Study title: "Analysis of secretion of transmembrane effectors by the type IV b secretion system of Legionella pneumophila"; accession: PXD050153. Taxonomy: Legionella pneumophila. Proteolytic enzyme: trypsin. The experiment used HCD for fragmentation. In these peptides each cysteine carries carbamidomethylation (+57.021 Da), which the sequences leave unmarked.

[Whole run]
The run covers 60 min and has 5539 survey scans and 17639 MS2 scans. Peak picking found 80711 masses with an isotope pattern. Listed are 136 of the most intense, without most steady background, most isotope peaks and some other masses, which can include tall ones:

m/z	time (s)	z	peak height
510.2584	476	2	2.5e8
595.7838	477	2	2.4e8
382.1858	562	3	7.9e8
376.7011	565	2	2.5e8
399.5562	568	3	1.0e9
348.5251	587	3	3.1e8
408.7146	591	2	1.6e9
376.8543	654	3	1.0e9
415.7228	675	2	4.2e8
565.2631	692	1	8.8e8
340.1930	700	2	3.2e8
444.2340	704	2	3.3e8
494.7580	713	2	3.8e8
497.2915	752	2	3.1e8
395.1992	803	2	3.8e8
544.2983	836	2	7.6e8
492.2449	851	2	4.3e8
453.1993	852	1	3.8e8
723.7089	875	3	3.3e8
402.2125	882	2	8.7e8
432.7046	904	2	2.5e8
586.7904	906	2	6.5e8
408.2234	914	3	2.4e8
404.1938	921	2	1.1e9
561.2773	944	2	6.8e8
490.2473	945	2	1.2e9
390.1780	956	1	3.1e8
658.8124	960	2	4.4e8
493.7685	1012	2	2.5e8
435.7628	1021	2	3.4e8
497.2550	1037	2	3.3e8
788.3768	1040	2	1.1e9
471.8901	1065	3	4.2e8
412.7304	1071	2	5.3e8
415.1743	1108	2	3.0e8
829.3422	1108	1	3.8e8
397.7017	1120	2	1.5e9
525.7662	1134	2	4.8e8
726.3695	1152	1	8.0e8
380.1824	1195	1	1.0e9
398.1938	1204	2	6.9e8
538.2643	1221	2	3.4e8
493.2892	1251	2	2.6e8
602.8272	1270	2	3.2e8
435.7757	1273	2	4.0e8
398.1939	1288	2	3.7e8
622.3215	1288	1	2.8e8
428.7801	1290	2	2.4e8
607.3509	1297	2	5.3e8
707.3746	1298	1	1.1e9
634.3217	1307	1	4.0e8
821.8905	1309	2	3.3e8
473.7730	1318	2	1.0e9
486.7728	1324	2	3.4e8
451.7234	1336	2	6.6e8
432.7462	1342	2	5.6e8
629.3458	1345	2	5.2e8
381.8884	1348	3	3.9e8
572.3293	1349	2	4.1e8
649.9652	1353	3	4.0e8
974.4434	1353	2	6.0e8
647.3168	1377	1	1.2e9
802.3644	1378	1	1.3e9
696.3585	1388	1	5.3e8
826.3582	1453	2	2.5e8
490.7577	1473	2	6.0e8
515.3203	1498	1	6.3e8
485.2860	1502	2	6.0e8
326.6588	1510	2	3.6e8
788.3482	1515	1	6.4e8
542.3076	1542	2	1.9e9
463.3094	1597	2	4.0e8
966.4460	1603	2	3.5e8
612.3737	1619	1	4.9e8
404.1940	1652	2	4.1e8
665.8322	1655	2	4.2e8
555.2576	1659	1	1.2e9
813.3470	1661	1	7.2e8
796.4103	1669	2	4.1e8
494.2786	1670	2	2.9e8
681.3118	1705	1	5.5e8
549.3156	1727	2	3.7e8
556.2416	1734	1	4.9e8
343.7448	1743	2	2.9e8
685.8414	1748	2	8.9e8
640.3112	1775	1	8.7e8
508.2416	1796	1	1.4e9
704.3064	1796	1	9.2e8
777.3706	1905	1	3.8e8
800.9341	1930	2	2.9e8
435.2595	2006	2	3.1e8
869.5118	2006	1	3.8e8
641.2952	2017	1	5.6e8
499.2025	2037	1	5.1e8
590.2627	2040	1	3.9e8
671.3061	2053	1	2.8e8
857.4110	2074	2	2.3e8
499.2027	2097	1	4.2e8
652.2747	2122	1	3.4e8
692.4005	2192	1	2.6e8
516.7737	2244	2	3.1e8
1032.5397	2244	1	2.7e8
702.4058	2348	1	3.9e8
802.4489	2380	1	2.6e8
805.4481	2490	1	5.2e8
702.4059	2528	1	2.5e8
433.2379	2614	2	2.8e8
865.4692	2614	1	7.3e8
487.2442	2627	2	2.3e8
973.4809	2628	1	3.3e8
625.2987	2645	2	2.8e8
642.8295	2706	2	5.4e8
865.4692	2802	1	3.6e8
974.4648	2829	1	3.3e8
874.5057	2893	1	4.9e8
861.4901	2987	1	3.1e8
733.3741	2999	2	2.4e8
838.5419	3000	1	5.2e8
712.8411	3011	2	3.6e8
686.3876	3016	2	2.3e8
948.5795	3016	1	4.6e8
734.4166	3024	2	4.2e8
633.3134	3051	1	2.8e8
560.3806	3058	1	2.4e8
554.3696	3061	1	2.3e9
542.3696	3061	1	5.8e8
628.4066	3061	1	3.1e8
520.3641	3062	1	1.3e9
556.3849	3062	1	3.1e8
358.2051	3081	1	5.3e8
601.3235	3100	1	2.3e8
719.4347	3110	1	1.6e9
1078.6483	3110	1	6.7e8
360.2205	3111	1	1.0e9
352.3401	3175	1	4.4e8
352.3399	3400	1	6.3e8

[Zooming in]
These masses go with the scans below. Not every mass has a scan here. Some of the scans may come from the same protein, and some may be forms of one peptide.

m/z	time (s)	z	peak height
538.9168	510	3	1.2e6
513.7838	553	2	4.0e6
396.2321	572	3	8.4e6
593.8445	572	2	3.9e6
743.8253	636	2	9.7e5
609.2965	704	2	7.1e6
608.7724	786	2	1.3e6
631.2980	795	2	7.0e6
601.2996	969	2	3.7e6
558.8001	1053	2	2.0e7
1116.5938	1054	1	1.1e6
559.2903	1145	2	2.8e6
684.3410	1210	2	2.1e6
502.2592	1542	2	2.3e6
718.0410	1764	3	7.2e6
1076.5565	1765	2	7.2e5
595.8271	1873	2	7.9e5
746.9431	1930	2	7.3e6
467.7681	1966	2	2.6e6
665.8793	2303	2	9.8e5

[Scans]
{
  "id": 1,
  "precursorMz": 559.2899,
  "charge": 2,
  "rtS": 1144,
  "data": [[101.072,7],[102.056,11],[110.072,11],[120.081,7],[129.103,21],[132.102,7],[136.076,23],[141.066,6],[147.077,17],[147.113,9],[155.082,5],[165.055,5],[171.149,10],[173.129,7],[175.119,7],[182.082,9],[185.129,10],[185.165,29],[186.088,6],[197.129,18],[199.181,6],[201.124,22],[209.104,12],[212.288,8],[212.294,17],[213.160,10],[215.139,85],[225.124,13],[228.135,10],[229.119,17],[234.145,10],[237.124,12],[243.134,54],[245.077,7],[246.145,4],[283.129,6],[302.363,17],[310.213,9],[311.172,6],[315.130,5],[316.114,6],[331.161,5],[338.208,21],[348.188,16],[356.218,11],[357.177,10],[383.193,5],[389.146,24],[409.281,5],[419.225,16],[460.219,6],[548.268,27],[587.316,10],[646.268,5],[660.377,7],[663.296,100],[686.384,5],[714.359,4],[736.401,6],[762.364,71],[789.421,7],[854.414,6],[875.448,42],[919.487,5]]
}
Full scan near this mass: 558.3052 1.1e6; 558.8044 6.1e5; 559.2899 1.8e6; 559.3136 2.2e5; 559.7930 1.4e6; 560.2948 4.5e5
Fragment annotation:
- a1, 102.056
- y1-H2O, 129.103
- y1, 147.113
- internal LV-CO, 185.165
- internal AN, 186.088
- internal LV, 213.160
- a2, 215.139
- b2-H2O, 225.124
- y2, 234.145
- b2, 243.134
- internal DQ(deam), 245.077
- internal Q(deam)AN, 315.130
- internal DQ(deam)A, 316.114
- y3-NH3, 331.161
- b3-H2O, 338.208
- y3, 348.188
- b3, 356.218
- y4, 419.225
- y5, 548.268
- y6-NH3, 646.268
- y6, 663.296
- y7, 762.364
- y8, 875.448
Best match: ELLVDQ(deam)ANSK
Probability: 99%
Source protein: Uroporphyrinogen-III C-methyltransferase (JBJ86_01185, A0AAN5PH27)

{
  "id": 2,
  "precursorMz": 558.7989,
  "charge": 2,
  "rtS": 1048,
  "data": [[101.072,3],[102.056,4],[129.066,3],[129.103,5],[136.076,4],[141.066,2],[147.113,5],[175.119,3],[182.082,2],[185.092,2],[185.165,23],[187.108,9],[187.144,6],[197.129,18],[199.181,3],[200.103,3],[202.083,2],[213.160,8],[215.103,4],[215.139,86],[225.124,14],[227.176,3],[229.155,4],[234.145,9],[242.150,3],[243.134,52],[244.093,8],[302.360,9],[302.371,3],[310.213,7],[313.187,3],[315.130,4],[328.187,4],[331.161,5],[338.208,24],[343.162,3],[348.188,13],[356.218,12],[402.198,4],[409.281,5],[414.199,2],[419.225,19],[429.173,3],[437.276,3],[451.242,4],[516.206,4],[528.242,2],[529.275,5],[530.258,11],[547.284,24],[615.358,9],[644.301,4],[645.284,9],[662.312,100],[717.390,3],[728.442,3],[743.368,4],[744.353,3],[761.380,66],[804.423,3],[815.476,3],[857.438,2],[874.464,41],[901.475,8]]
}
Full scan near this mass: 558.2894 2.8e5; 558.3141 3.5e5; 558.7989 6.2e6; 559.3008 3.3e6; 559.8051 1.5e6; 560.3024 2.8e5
Compared with scan 1, this peptide measures about 0.98 Da lighter. The peaks in common include that scan's b2, b3, y1, y2, y3 and y4. Shifted by that mass: scan 1's y5 to 547.284, y6 to 662.312, y7 to 761.380, y8 to 874.464.
Fragment annotation:
- imm. Q, 101.072
- a1, 102.056
- y1-H2O, 129.103
- y1, 147.113
- internal LV-CO, 185.165
- internal VD-CO, 187.108
- internal LL-CO, 199.181
- internal QA, 200.103
- internal NS, 202.083
- internal LV, 213.160
- internal VD, 215.103
- a2, 215.139
- b2-H2O, 225.124
- internal LL, 227.176
- y2, 234.145
- b2, 243.134
- internal DQ, 244.093
- internal DQA, 315.130
- internal LVD, 328.187
- y3-NH3, 331.161
- b3-H2O, 338.208
- internal VDQ, 343.162
- y3, 348.188
- b3, 356.218
- y4-NH3, 402.198
- internal VDQA, 414.199
- y4, 419.225
- internal DQAN, 429.173
- b4-H2O, 437.276
- y5-H2O, 529.275
- y5-NH3, 530.258
- y5, 547.284
- y6-H2O, 644.301
- y6-NH3, 645.284
- y6, 662.312
- y7-H2O, 743.368
- y7-NH3, 744.353
- y7, 761.380
- y8-NH3, 857.438
- y8, 874.464
Best match: ELLVDQANSK
Probability: 99%
Source protein: Uroporphyrinogen-III C-methyltransferase (JBJ86_01185, A0AAN5PH27)

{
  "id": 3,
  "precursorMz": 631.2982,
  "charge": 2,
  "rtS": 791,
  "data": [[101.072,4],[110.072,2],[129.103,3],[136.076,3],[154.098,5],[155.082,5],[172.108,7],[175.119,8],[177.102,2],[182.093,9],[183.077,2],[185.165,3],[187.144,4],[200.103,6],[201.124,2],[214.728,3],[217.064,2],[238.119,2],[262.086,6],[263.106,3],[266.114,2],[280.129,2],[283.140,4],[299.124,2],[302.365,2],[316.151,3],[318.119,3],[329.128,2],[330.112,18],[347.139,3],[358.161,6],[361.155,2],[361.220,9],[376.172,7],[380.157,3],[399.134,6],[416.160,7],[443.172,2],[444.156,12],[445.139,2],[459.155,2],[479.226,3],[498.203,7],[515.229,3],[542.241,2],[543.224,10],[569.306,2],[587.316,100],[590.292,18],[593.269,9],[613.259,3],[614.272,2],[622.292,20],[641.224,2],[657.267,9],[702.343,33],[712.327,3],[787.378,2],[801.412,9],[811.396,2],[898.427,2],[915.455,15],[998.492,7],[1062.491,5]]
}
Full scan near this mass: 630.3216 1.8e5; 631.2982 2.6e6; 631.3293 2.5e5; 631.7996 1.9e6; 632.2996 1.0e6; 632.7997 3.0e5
Fragment annotation:
- a1, 101.072
- a2, 172.108
- y1, 175.119
- b2-H2O, 182.093
- b2-NH3, 183.077
- b2, 200.103
- internal M(ox)N, 262.086
- b3-CH4SO, 283.140
- internal ESV, 316.151
- b3-H2O, 329.128
- b3-NH3, 330.112
- b3, 347.139
- internal M(ox)NV, 361.155
- y3, 361.220
- b4-H2O, 443.172
- b4-NH3, 444.156
- b5-H2O, 542.241
- b5-NH3, 543.224
- y5-H2O, 569.306
- y5, 587.316
- precursor-H2O(2+), 622.292
- b6-H2O, 657.267
- y6, 702.343
- y7, 801.412
- y8-NH3, 898.427
- y8, 915.455
- y9-CH4SO, 998.492
- y9, 1062.491
Best match: QAM(ox)NVDPESVR
Probability: 99%
Source protein: Lipopolysaccharide assembly protein B (lapB, A0AAN5PF31)

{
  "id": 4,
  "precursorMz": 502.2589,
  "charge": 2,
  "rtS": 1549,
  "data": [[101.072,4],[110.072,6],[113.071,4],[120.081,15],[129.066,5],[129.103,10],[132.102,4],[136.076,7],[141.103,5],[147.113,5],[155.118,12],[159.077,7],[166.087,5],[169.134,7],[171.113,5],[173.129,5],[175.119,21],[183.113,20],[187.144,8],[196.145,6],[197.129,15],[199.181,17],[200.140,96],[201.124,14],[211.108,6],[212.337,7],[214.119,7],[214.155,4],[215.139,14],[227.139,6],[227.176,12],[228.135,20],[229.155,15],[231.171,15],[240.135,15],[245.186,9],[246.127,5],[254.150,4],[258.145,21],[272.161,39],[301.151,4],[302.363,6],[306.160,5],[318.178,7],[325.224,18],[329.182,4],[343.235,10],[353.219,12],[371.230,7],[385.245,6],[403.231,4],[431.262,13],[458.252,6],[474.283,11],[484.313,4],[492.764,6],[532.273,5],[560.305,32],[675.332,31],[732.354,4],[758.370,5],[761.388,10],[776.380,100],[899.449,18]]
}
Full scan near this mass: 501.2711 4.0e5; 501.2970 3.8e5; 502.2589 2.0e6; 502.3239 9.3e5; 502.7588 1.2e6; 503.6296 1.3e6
Fragment annotation:
- y1, 175.119
- internal LT-CO, 187.144
- internal LT-H2O, 197.129
- a2, 200.140
- b2-NH3, 211.108
- internal LT, 215.139
- b2, 228.135
- y2-NH3, 301.151
- y2, 318.178
- b3, 329.182
- y3, 431.262
- y4, 560.305
- y5, 675.332
- y6-H2O, 758.370
- y6, 776.380
Best match: NLTDELE(me)R
Probability: 90%
Source protein: Uroporphyrinogen-III C-methyltransferase (JBJ86_01185, A0AAN5PH27)

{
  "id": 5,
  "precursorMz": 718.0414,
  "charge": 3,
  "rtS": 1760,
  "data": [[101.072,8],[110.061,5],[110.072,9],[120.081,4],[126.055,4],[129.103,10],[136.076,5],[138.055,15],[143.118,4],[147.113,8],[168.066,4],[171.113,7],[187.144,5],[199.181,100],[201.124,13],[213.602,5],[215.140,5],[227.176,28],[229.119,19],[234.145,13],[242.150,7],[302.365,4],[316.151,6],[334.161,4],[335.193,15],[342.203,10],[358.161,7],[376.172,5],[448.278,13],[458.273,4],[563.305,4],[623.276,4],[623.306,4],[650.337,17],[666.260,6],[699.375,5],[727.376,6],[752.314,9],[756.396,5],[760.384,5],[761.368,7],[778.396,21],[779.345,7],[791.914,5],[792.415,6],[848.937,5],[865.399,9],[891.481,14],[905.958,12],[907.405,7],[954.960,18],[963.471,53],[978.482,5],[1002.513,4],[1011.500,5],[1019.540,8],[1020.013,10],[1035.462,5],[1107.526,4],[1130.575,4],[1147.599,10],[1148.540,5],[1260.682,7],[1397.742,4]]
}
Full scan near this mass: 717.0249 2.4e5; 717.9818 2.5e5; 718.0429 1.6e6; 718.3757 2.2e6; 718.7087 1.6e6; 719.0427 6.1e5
Fragment annotation:
- imm. Q, 101.072
- imm. H, 110.072
- y1-H2O, 129.103
- y1, 147.113
- internal LT-CO, 187.144
- a2, 199.181
- internal LD-CO, 201.124
- internal LT, 215.140
- b2, 227.176
- internal LD, 229.119
- y2, 234.145
- internal LQ, 242.150
- internal SDL, 316.151
- y3, 335.193
- b3, 342.203
- y4, 448.278
- y5, 563.305
- y6, 650.337
- y12(2+), 699.375
- y13(2+), 756.396
- y7-H2O, 760.384
- y7-NH3, 761.368
- y7, 778.396
- y14(2+), 791.914
- y14(2+) iso1, 792.415
- y15(2+), 848.937
- y8, 891.481
- y16(2+), 905.958
- y17-NH3(2+), 954.960
- y17(2+), 963.471
- y9-NH3, 1002.513
- y18-NH3(2+), 1011.500
- y9, 1019.540
- y18(2+), 1020.013
- y10-NH3, 1130.575
- y10, 1147.599
- y11, 1260.682
- y12, 1397.742
Best match: LLDNNANHLQQIQSDLTSK
Probability: 99%
Source protein: Uroporphyrinogen-III C-methyltransferase (JBJ86_01185, A0AAN5PH27)

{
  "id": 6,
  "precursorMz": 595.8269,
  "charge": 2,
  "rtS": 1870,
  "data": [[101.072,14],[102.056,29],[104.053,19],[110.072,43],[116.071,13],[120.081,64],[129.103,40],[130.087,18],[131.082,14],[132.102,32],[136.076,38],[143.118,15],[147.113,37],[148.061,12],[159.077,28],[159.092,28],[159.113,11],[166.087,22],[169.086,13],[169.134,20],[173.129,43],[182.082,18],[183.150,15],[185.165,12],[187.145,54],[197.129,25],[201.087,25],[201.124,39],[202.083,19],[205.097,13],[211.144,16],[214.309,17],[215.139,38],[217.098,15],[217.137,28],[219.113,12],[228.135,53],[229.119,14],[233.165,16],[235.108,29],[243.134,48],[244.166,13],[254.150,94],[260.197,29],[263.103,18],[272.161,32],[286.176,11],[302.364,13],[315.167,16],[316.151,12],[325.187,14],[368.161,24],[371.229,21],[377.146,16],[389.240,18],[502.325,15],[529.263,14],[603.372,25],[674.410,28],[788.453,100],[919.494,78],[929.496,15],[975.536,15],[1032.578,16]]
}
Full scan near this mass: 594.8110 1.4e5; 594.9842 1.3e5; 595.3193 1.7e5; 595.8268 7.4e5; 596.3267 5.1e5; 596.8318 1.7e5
Fragment annotation:
- imm. E, 102.056
- imm. M, 104.053
- y1-H2O, 129.103
- y1-NH3, 130.087
- a2, 131.082
- y1, 147.113
- b2, 159.077
- a3, 244.166
- b3-H2O, 254.150
- y2, 260.197
- b3, 272.161
- internal ATI, 286.176
- y3-H2O, 371.229
- y3, 389.240
- y4, 502.325
- y5, 603.372
- y6, 674.410
- y7, 788.453
- y8, 919.494
- y9, 1032.578
Best match: ASLMNATIEIK
Probability: 99%
Source protein: Lipopolysaccharide assembly protein B (lapB, A0AAN5PF31)

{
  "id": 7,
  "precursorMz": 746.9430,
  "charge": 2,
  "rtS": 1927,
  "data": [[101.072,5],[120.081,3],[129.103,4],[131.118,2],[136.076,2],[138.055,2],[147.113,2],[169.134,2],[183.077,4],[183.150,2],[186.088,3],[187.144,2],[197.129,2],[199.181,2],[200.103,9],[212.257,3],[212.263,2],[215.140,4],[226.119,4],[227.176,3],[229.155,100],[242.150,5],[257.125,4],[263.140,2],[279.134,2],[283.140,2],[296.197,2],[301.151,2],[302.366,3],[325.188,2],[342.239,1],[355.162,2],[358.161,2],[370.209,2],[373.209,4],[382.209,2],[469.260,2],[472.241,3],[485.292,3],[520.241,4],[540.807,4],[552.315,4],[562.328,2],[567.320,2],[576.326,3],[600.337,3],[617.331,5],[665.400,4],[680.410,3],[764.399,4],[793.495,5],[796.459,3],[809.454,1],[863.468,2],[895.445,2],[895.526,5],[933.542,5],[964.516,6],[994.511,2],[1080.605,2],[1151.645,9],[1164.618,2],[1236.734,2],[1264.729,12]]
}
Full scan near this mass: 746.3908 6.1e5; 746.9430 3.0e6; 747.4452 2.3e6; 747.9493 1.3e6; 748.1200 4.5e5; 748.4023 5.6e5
Fragment annotation:
- imm. Q, 101.072
- internal GQ, 186.088
- a2, 187.144
- b2-H2O, 197.129
- internal QA, 200.103
- b2, 215.140
- y2, 229.155
- internal GQA, 257.125
- internal PVV, 296.197
- b3-H2O, 325.188
- y3, 342.239
- internal GQAI, 370.209
- b4, 472.241
- b10(2+), 540.807
- internal PVVGQA, 552.315
- b11-H2O(2+), 567.320
- b11(2+), 576.326
- b5, 600.337
- b7, 796.459
- b8, 895.526
- b10, 1080.605
- b11, 1151.645
- a12, 1236.734
- b12, 1264.729
Best match: LTQEKPVVGQAIPL
Probability: 99%
Source protein: Uroporphyrinogen-III C-methyltransferase (JBJ86_01185, A0AAN5PH27)

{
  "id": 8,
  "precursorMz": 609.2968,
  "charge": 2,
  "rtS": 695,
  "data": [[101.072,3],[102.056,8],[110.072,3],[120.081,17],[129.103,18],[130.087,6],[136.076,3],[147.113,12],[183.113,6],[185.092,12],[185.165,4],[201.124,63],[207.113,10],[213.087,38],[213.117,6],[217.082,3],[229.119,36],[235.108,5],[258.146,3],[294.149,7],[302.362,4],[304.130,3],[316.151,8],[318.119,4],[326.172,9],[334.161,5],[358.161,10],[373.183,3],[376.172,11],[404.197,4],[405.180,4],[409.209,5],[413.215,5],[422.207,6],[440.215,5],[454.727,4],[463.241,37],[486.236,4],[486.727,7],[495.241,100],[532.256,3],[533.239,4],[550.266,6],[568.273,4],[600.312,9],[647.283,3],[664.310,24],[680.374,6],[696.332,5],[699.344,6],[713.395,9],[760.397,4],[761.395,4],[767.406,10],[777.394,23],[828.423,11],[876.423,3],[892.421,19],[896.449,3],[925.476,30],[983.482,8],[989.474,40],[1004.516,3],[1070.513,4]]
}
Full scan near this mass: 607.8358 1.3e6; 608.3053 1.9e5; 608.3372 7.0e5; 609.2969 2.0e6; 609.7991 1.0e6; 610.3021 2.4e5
Fragment annotation:
- imm. Q, 101.072
- imm. E, 102.056
- y1-H2O, 129.103
- y1-NH3, 130.087
- y1, 147.113
- internal PD-CO, 185.092
- a2, 201.124
- internal PD, 213.087
- b2, 229.119
- y2, 294.149
- b3, 326.172
- y3-H2O, 404.197
- y3-NH3, 405.180
- y3, 422.207
- internal PDIN, 440.215
- y8-CH4SO(2+), 463.241
- y8-H2O(2+), 486.236
- y8-NH3(2+), 486.727
- y8(2+), 495.241
- y4-H2O, 532.256
- y4-NH3, 533.239
- y4, 550.266
- internal PDINQ, 568.273
- y5-CH4SO, 600.312
- y5-NH3, 647.283
- y5, 664.310
- internal PDINQQ, 696.332
- y6-CH4SO, 713.395
- y6, 777.394
- y7-CH4SO, 828.423
- y7, 892.421
- y8-CH4SO, 925.476
- y8, 989.474
Best match: VEPDINQQM(ox)K
Probability: 99%
Source protein: Uroporphyrinogen-III C-methyltransferase (JBJ86_01185, A0AAN5PH27)

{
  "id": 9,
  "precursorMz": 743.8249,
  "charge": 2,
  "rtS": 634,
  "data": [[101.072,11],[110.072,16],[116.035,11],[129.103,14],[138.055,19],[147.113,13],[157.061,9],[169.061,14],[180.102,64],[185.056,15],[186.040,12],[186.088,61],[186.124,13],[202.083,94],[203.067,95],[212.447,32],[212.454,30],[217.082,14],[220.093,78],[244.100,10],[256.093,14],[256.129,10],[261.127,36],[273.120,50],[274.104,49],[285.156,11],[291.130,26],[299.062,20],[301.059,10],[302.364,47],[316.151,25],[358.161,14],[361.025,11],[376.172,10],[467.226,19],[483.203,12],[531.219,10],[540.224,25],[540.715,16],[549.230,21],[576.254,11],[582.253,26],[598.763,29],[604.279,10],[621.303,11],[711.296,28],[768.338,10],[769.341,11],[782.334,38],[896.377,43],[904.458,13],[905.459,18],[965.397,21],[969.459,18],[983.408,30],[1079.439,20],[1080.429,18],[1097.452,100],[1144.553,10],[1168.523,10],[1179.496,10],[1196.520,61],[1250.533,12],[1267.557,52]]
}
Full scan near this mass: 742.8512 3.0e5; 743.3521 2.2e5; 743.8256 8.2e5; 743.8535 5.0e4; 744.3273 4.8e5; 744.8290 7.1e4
Fragment annotation:
- imm. H, 110.072
- internal AN, 186.088
- y2-H2O, 202.083
- y2-NH3, 203.067
- b2, 217.082
- y2, 220.093
- y3-H2O, 273.120
- y3-NH3, 274.104
- internal NVA, 285.156
- y3, 291.130
- b4, 467.226
- b9-H2O(2+), 483.203
- b10-H2O(2+), 540.224
- b10-NH3(2+), 540.715
- b10(2+), 549.230
- b5, 582.253
- b11(2+), 598.763
- b6, 711.296
- b7, 782.334
- b8, 896.377
- b9-H2O, 965.397
- b9, 983.408
- b10-H2O, 1079.439
- b10-NH3, 1080.429
- b10, 1097.452
- a11, 1168.523
- b11-NH3, 1179.496
- b11, 1196.520
- b12-NH3, 1250.533
- b12, 1267.557
Best match: SEIHDEANSNVANS
Probability: 99%
Source protein: Multidrug transporter MdfA (JBJ86_01635, A0AAN5PH85)

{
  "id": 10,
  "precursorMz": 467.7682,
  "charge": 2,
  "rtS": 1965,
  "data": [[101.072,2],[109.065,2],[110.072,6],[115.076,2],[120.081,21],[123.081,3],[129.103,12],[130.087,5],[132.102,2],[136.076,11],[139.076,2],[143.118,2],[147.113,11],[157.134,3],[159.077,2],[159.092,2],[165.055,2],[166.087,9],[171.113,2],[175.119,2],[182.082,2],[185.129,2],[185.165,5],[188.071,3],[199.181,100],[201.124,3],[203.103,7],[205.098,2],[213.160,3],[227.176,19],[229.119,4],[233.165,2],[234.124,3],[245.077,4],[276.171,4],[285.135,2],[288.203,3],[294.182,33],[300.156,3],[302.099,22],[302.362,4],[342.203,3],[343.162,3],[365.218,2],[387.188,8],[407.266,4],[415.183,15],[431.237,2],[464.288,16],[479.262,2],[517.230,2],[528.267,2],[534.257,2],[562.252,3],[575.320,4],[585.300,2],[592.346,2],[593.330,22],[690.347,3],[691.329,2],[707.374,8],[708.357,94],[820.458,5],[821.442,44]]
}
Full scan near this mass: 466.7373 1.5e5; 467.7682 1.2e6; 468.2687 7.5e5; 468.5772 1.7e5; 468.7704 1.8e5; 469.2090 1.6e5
Fragment annotation:
- imm. F, 120.081
- y1-H2O, 129.103
- y1-NH3, 130.087
- internal GL-CO, 143.118
- y1, 147.113
- internal GL, 171.113
- a2, 199.181
- internal LD-CO, 201.124
- b2, 227.176
- internal LD, 229.119
- internal DE, 245.077
- y2-H2O, 276.171
- y2, 294.182
- internal EGL, 300.156
- internal DEG, 302.099
- b3, 342.203
- y3, 407.266
- internal LDEG, 415.183
- y4, 464.288
- b5, 528.267
- y5-H2O, 575.320
- y5, 593.330
- y6-H2O, 690.347
- y6-NH3, 691.329
- y6, 708.357
- y7, 821.442
Best match: LLDEGLFK
Probability: 99%
Source protein: Ubiquinone/menaquinone biosynthesis C-methyltransferase UbiE (ubiE, Q5ZRH9)

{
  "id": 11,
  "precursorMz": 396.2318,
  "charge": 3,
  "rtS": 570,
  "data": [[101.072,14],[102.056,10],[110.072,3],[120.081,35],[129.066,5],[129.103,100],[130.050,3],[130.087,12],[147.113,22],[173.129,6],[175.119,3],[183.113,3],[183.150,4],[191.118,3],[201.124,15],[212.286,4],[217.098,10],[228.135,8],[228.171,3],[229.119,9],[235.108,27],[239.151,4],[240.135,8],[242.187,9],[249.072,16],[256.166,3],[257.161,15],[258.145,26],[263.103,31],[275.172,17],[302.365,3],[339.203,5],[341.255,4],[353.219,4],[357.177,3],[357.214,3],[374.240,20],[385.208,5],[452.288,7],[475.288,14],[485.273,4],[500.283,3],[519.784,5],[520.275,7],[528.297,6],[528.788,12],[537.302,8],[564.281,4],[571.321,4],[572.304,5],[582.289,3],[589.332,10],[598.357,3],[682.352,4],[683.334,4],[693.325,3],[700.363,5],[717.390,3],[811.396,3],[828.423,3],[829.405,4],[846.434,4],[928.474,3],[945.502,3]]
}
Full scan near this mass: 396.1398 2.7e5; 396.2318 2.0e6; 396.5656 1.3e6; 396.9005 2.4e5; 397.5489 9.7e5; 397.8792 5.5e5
Fragment annotation:
- imm. Q, 101.072
- imm. E, 102.056
- y1-H2O, 129.103
- y1-NH3, 130.087
- y1, 147.113
- b2, 242.187
- y2-H2O, 257.161
- y2-NH3, 258.145
- y2, 275.172
- b3, 341.255
- internal VEQ, 357.177
- y3-NH3, 357.214
- y3, 374.240
- b4-H2O, 452.288
- y4, 475.288
- internal KVEQ, 485.273
- y9-H2O(2+), 528.297
- y9-NH3(2+), 528.788
- y9(2+), 537.302
- y5-H2O, 571.321
- y5-NH3, 572.304
- y5, 589.332
- b5, 598.357
- y6-NH3, 700.363
- y6, 717.390
- y7-H2O, 828.423
- y7-NH3, 829.405
- y7, 846.434
- y8-NH3, 928.474
- y8, 945.502
Best match: IKVEQNTVQK
Probability: 99%
Source protein: Uroporphyrinogen-III C-methyltransferase (JBJ86_01185, A0AAN5PH27)

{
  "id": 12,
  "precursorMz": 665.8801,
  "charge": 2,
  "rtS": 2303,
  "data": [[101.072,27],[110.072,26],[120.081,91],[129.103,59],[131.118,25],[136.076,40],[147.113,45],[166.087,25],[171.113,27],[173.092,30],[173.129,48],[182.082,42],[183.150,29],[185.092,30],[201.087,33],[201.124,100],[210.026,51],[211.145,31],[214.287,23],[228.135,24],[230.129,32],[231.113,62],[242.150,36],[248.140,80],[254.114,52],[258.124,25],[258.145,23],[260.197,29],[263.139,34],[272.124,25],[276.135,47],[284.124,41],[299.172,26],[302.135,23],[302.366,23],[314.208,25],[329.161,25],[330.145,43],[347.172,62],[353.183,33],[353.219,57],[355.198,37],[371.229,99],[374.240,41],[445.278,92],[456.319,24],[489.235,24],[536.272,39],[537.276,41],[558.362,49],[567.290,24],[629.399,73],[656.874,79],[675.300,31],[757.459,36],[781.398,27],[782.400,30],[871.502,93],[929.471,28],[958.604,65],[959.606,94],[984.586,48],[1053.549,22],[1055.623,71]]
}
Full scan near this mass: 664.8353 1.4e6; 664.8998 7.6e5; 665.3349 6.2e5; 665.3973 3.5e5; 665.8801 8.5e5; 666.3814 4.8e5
Fragment annotation:
- a1, 101.072
- imm. F, 120.081
- y1-H2O, 129.103
- y1, 147.113
- a2, 248.140
- b2-H2O, 258.124
- y2, 260.197
- b2, 276.135
- internal ALN, 299.172
- b3-H2O, 329.161
- b3-NH3, 330.145
- b3, 347.172
- y3, 374.240
- y4, 445.278
- y5, 558.362
- y6, 629.399
- precursor-H2O(2+), 656.874
- y7, 757.459
- y8, 871.502
- y9, 984.586
- b10-H2O, 1053.549
- y10, 1055.623
Best match: QFALNQAIANLK
Probability: 99%
Source protein: Uroporphyrinogen-III C-methyltransferase (JBJ86_01185, A0AAN5PH27)

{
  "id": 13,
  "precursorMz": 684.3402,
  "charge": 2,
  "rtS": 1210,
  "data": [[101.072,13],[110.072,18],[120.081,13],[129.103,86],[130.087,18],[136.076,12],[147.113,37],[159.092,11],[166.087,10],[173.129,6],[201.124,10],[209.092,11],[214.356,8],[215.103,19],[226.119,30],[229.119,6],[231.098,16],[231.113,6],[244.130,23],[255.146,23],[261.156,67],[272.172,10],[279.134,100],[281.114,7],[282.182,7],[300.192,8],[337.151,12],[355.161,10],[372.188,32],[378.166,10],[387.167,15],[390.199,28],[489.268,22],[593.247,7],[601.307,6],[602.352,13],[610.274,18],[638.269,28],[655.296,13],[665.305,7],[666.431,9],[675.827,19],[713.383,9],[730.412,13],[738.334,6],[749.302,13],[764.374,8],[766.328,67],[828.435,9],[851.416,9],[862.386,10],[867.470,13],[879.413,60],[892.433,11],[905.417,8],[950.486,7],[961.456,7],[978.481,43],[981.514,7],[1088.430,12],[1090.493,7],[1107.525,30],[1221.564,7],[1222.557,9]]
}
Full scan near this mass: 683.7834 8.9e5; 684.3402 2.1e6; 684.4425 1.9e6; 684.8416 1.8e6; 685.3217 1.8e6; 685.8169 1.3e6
Fragment annotation:
- imm. Q, 101.072
- imm. H, 110.072
- imm. F, 120.081
- y1-H2O, 129.103
- y1-NH3, 130.087
- y1, 147.113
- internal VE-CO, 201.124
- internal VE, 229.119
- a2, 231.113
- y2-NH3, 244.130
- y2, 261.156
- y3-H2O, 372.188
- b3, 387.167
- y3, 390.199
- y4, 489.268
- y5, 602.352
- a5, 610.274
- b5, 638.269
- precursor-NH3(2+), 675.827
- y6-NH3, 713.383
- y6, 730.412
- a6, 738.334
- b6-NH3, 749.302
- b6, 766.328
- a7, 851.416
- b7-NH3, 862.386
- y7, 867.470
- b7, 879.413
- a8, 950.486
- b8-NH3, 961.456
- b8, 978.481
- y8, 981.514
- b9-NH3, 1090.493
- b9, 1107.525
- b10, 1221.564
Best match: (pyro)-QFQNHQLVENK
Probability: 99%
Source protein: Uroporphyrinogen-III C-methyltransferase (JBJ86_01185, A0AAN5PH27)

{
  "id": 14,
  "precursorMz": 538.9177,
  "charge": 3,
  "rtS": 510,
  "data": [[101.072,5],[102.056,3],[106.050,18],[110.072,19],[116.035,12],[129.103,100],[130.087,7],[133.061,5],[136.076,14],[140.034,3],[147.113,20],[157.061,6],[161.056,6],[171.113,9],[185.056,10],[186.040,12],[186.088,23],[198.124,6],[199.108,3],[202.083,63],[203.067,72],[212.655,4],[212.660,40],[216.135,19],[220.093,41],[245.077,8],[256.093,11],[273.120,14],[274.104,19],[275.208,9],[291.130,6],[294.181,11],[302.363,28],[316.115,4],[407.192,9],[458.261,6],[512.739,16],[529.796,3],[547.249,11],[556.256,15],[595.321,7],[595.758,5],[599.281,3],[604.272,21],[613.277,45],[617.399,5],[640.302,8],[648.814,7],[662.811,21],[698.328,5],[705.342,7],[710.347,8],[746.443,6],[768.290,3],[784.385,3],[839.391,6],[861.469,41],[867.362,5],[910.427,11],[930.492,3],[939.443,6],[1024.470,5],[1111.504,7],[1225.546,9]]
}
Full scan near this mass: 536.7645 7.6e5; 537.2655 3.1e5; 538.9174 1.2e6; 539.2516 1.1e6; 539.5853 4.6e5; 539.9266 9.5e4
Relative to scan 9, this peptide measures about 128.10 Da heavier. The peaks in common include that scan's y2 and y3. Shifted by that mass: that scan's b4 to 595.321 (b5 here), b5 to 710.347 (b6 here), b6 to 839.391 (b7 here), b7 to 910.427 (b8 here), b8 to 1024.470 (b9 here).
Fragment annotation:
- imm. E, 102.056
- y1, 106.050
- imm. H, 110.072
- internal VA, 171.113
- internal AN, 186.088
- b2-H2O, 198.124
- b2-NH3, 199.108
- y2-H2O, 202.083
- y2-NH3, 203.067
- b2, 216.135
- y2, 220.093
- internal DE, 245.077
- y3-H2O, 273.120
- y3-NH3, 274.104
- y3, 291.130
- internal DEA, 316.115
- b4, 458.261
- b9(2+), 512.739
- b10-H2O(2+), 547.249
- b10(2+), 556.256
- b5, 595.321
- b11-H2O(2+), 604.272
- b11(2+), 613.277
- b12(2+), 662.811
- b13(2+), 698.328
- b6, 710.347
- b7, 839.391
- b8, 910.427
- b9, 1024.470
- b10, 1111.504
- b11, 1225.546
Best match: KSEIHDEANSNVANS
Probability: 99%
Source protein: Multidrug transporter MdfA (JBJ86_01635, A0AAN5PH85)

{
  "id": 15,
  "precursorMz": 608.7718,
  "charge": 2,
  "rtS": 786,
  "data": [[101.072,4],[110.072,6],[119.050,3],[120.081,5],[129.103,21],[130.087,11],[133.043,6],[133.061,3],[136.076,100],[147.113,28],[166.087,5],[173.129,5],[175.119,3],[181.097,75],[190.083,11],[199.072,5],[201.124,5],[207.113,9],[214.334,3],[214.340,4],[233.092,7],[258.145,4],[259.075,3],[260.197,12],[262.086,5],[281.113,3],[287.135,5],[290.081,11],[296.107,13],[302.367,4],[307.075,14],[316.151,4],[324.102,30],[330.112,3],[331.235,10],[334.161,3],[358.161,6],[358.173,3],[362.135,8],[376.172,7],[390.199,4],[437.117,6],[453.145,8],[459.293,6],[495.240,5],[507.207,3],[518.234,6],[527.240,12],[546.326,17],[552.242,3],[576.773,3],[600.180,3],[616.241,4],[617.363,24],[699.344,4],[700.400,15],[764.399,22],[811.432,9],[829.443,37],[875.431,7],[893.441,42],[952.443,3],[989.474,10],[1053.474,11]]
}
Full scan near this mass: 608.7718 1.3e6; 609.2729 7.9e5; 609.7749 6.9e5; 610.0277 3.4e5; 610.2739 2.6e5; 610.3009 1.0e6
Fragment annotation:
- imm. Q, 101.072
- y1-H2O, 129.103
- y1-NH3, 130.087
- imm. C(cam), 133.043
- imm. Y, 136.076
- y1, 147.113
- y2, 260.197
- internal CE-CO, 262.086
- internal ASQ, 287.135
- internal CE, 290.081
- a2, 296.107
- b2, 324.102
- y3, 331.235
- internal ASQA, 358.173
- internal CEM(ox), 437.117
- b3, 453.145
- y4, 459.293
- y9-CH4SO(2+), 495.240
- y9-H2O(2+), 518.234
- y9(2+), 527.240
- y5, 546.326
- precursor-CH4SO(2+), 576.773
- b4, 600.180
- y6, 617.363
- y7-CH4SO, 700.400
- y7, 764.399
- y8-CH4SO, 829.443
- y8-H2O, 875.431
- y8, 893.441
- y9-CH4SO, 989.474
- y9, 1053.474
Best match: YCEM(ox)ASQALK
Probability: 99%
Source protein: Lipopolysaccharide assembly protein B (lapB, A0AAN5PF31)

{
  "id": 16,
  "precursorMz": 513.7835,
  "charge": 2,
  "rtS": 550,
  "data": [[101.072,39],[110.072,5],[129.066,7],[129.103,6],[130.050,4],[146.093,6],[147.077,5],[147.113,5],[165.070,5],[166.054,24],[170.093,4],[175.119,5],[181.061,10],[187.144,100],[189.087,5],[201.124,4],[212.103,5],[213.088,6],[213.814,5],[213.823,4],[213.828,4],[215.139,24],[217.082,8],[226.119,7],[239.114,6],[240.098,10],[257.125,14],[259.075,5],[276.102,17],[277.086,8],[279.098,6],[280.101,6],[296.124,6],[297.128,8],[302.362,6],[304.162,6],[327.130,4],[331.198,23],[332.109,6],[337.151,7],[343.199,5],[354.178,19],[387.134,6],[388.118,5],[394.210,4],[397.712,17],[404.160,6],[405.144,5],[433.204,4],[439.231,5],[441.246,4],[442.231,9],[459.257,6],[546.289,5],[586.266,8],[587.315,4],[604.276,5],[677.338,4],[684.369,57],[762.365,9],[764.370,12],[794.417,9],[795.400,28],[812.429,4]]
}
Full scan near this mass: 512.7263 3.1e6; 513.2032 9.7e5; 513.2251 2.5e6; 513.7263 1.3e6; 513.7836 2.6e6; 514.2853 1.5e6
Fragment annotation:
- imm. Q, 101.072
- y1-H2O, 129.103
- y1, 147.113
- a2, 187.144
- b2, 215.139
- internal QP, 226.119
- internal QQ, 257.125
- y3, 331.198
- b3, 343.199
- internal QPQ, 354.178
- y7-H2O(2+), 397.712
- y4-H2O, 441.246
- y4-NH3, 442.231
- y4, 459.257
- y5, 587.315
- y6, 684.369
- y7-H2O, 794.417
- y7-NH3, 795.400
- y7, 812.429
Best match: TIQPQQPSK
Probability: 99%
Source protein: Uroporphyrinogen-III C-methyltransferase (JBJ86_01185, A0AAN5PH27)

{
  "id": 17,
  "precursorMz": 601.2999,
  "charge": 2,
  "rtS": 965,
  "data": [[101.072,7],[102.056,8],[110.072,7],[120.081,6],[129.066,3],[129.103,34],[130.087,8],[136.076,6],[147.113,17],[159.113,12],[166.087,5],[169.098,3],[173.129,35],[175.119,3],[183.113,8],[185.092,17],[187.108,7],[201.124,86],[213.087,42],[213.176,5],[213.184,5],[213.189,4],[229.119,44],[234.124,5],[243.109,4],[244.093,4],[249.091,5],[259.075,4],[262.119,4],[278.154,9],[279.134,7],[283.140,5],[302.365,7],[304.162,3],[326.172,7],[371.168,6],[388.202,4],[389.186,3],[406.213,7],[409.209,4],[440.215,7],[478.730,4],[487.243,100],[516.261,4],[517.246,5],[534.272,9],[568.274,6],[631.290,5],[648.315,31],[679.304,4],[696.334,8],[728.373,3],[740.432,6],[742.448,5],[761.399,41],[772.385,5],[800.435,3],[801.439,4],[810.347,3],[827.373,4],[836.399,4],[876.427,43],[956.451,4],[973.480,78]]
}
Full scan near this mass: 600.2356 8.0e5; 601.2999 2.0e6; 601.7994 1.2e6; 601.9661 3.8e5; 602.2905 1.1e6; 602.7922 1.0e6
Relative to scan 8, the neutral mass is about 15.99 Da lighter. Shared peaks include scan 8's b2, b3 and y1. Moved by the same mass: scan 8's y2 to 278.154, y3 to 406.213, y4 to 534.272, y5 to 648.315, y6 to 761.399.
Fragment annotation:
- imm. Q, 101.072
- imm. E, 102.056
- y1-H2O, 129.103
- y1-NH3, 130.087
- y1, 147.113
- internal PD-CO, 185.092
- a2, 201.124
- internal PD, 213.087
- b2, 229.119
- internal NQ, 243.109
- y2, 278.154
- b3, 326.172
- internal NQQ, 371.168
- y3-H2O, 388.202
- y3-NH3, 389.186
- y3, 406.213
- internal PDIN, 440.215
- y8-NH3(2+), 478.730
- y8(2+), 487.243
- y4-H2O, 516.261
- y4-NH3, 517.246
- y4, 534.272
- internal PDINQ, 568.274
- y5-NH3, 631.290
- y5, 648.315
- internal PDINQQ, 696.334
- y6, 761.399
- y7, 876.427
- y8-NH3, 956.451
- y8, 973.480
Best match: VEPDINQQMK
Probability: 99%
Source protein: Uroporphyrinogen-III C-methyltransferase (JBJ86_01185, A0AAN5PH27)

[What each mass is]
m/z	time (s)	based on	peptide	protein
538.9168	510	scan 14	KSEIHDEANSNVANS	Multidrug transporter MdfA (A0AAN5PH85)
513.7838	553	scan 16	TIQPQQPSK	Uroporphyrinogen-III C-methyltransferase (A0AAN5PH27)
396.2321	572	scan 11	IKVEQNTVQK	Uroporphyrinogen-III C-methyltransferase (A0AAN5PH27)
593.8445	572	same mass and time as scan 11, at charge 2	IKVEQNTVQK	Uroporphyrinogen-III C-methyltransferase (A0AAN5PH27)
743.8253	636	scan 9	SEIHDEANSNVANS	Multidrug transporter MdfA (A0AAN5PH85)
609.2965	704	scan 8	VEPDINQQM(ox)K	Uroporphyrinogen-III C-methyltransferase (A0AAN5PH27)
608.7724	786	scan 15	YCEM(ox)ASQALK	lapB
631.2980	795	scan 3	QAM(ox)NVDPESVR	lapB
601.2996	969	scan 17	VEPDINQQMK	Uroporphyrinogen-III C-methyltransferase (A0AAN5PH27)
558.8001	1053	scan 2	ELLVDQANSK	Uroporphyrinogen-III C-methyltransferase (A0AAN5PH27)
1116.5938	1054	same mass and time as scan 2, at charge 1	ELLVDQANSK	Uroporphyrinogen-III C-methyltransferase (A0AAN5PH27)
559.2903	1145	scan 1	ELLVDQ(deam)ANSK	Uroporphyrinogen-III C-methyltransferase (A0AAN5PH27)
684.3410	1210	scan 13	(pyro)-QFQNHQLVENK	Uroporphyrinogen-III C-methyltransferase (A0AAN5PH27)
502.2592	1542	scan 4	NLTDELE(me)R	Uroporphyrinogen-III C-methyltransferase (A0AAN5PH27)
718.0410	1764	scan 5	LLDNNANHLQQIQSDLTSK	Uroporphyrinogen-III C-methyltransferase (A0AAN5PH27)
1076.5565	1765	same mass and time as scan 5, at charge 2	LLDNNANHLQQIQSDLTSK	Uroporphyrinogen-III C-methyltransferase (A0AAN5PH27)
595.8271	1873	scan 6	ASLMNATIEIK	lapB
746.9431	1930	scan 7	LTQEKPVVGQAIPL	Uroporphyrinogen-III C-methyltransferase (A0AAN5PH27)
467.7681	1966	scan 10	LLDEGLFK	ubiE
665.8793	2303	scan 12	QFALNQAIANLK	Uroporphyrinogen-III C-methyltransferase (A0AAN5PH27)

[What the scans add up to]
- Scans 1, 2, 4, 5, 7, 8, 11, 12, 13, 16 and 17: 9 peptides of Uroporphyrinogen-III C-methyltransferase (JBJ86_01185, A0AAN5PH27). These scans cover residues 11-29, 65-112, 303-314, 339-352 and 361-370 of its 374 residues.
- Scans 3, 6 and 15: 3 peptides of Lipopolysaccharide assembly protein B (lapB, A0AAN5PF31). These scans cover residues 184-193 and 206-227 of its 389 residues.
- Scans 9 and 14: 2 peptides of Multidrug transporter MdfA (JBJ86_01635, A0AAN5PH85). These scans cover residues 412-426 of its 426 residues.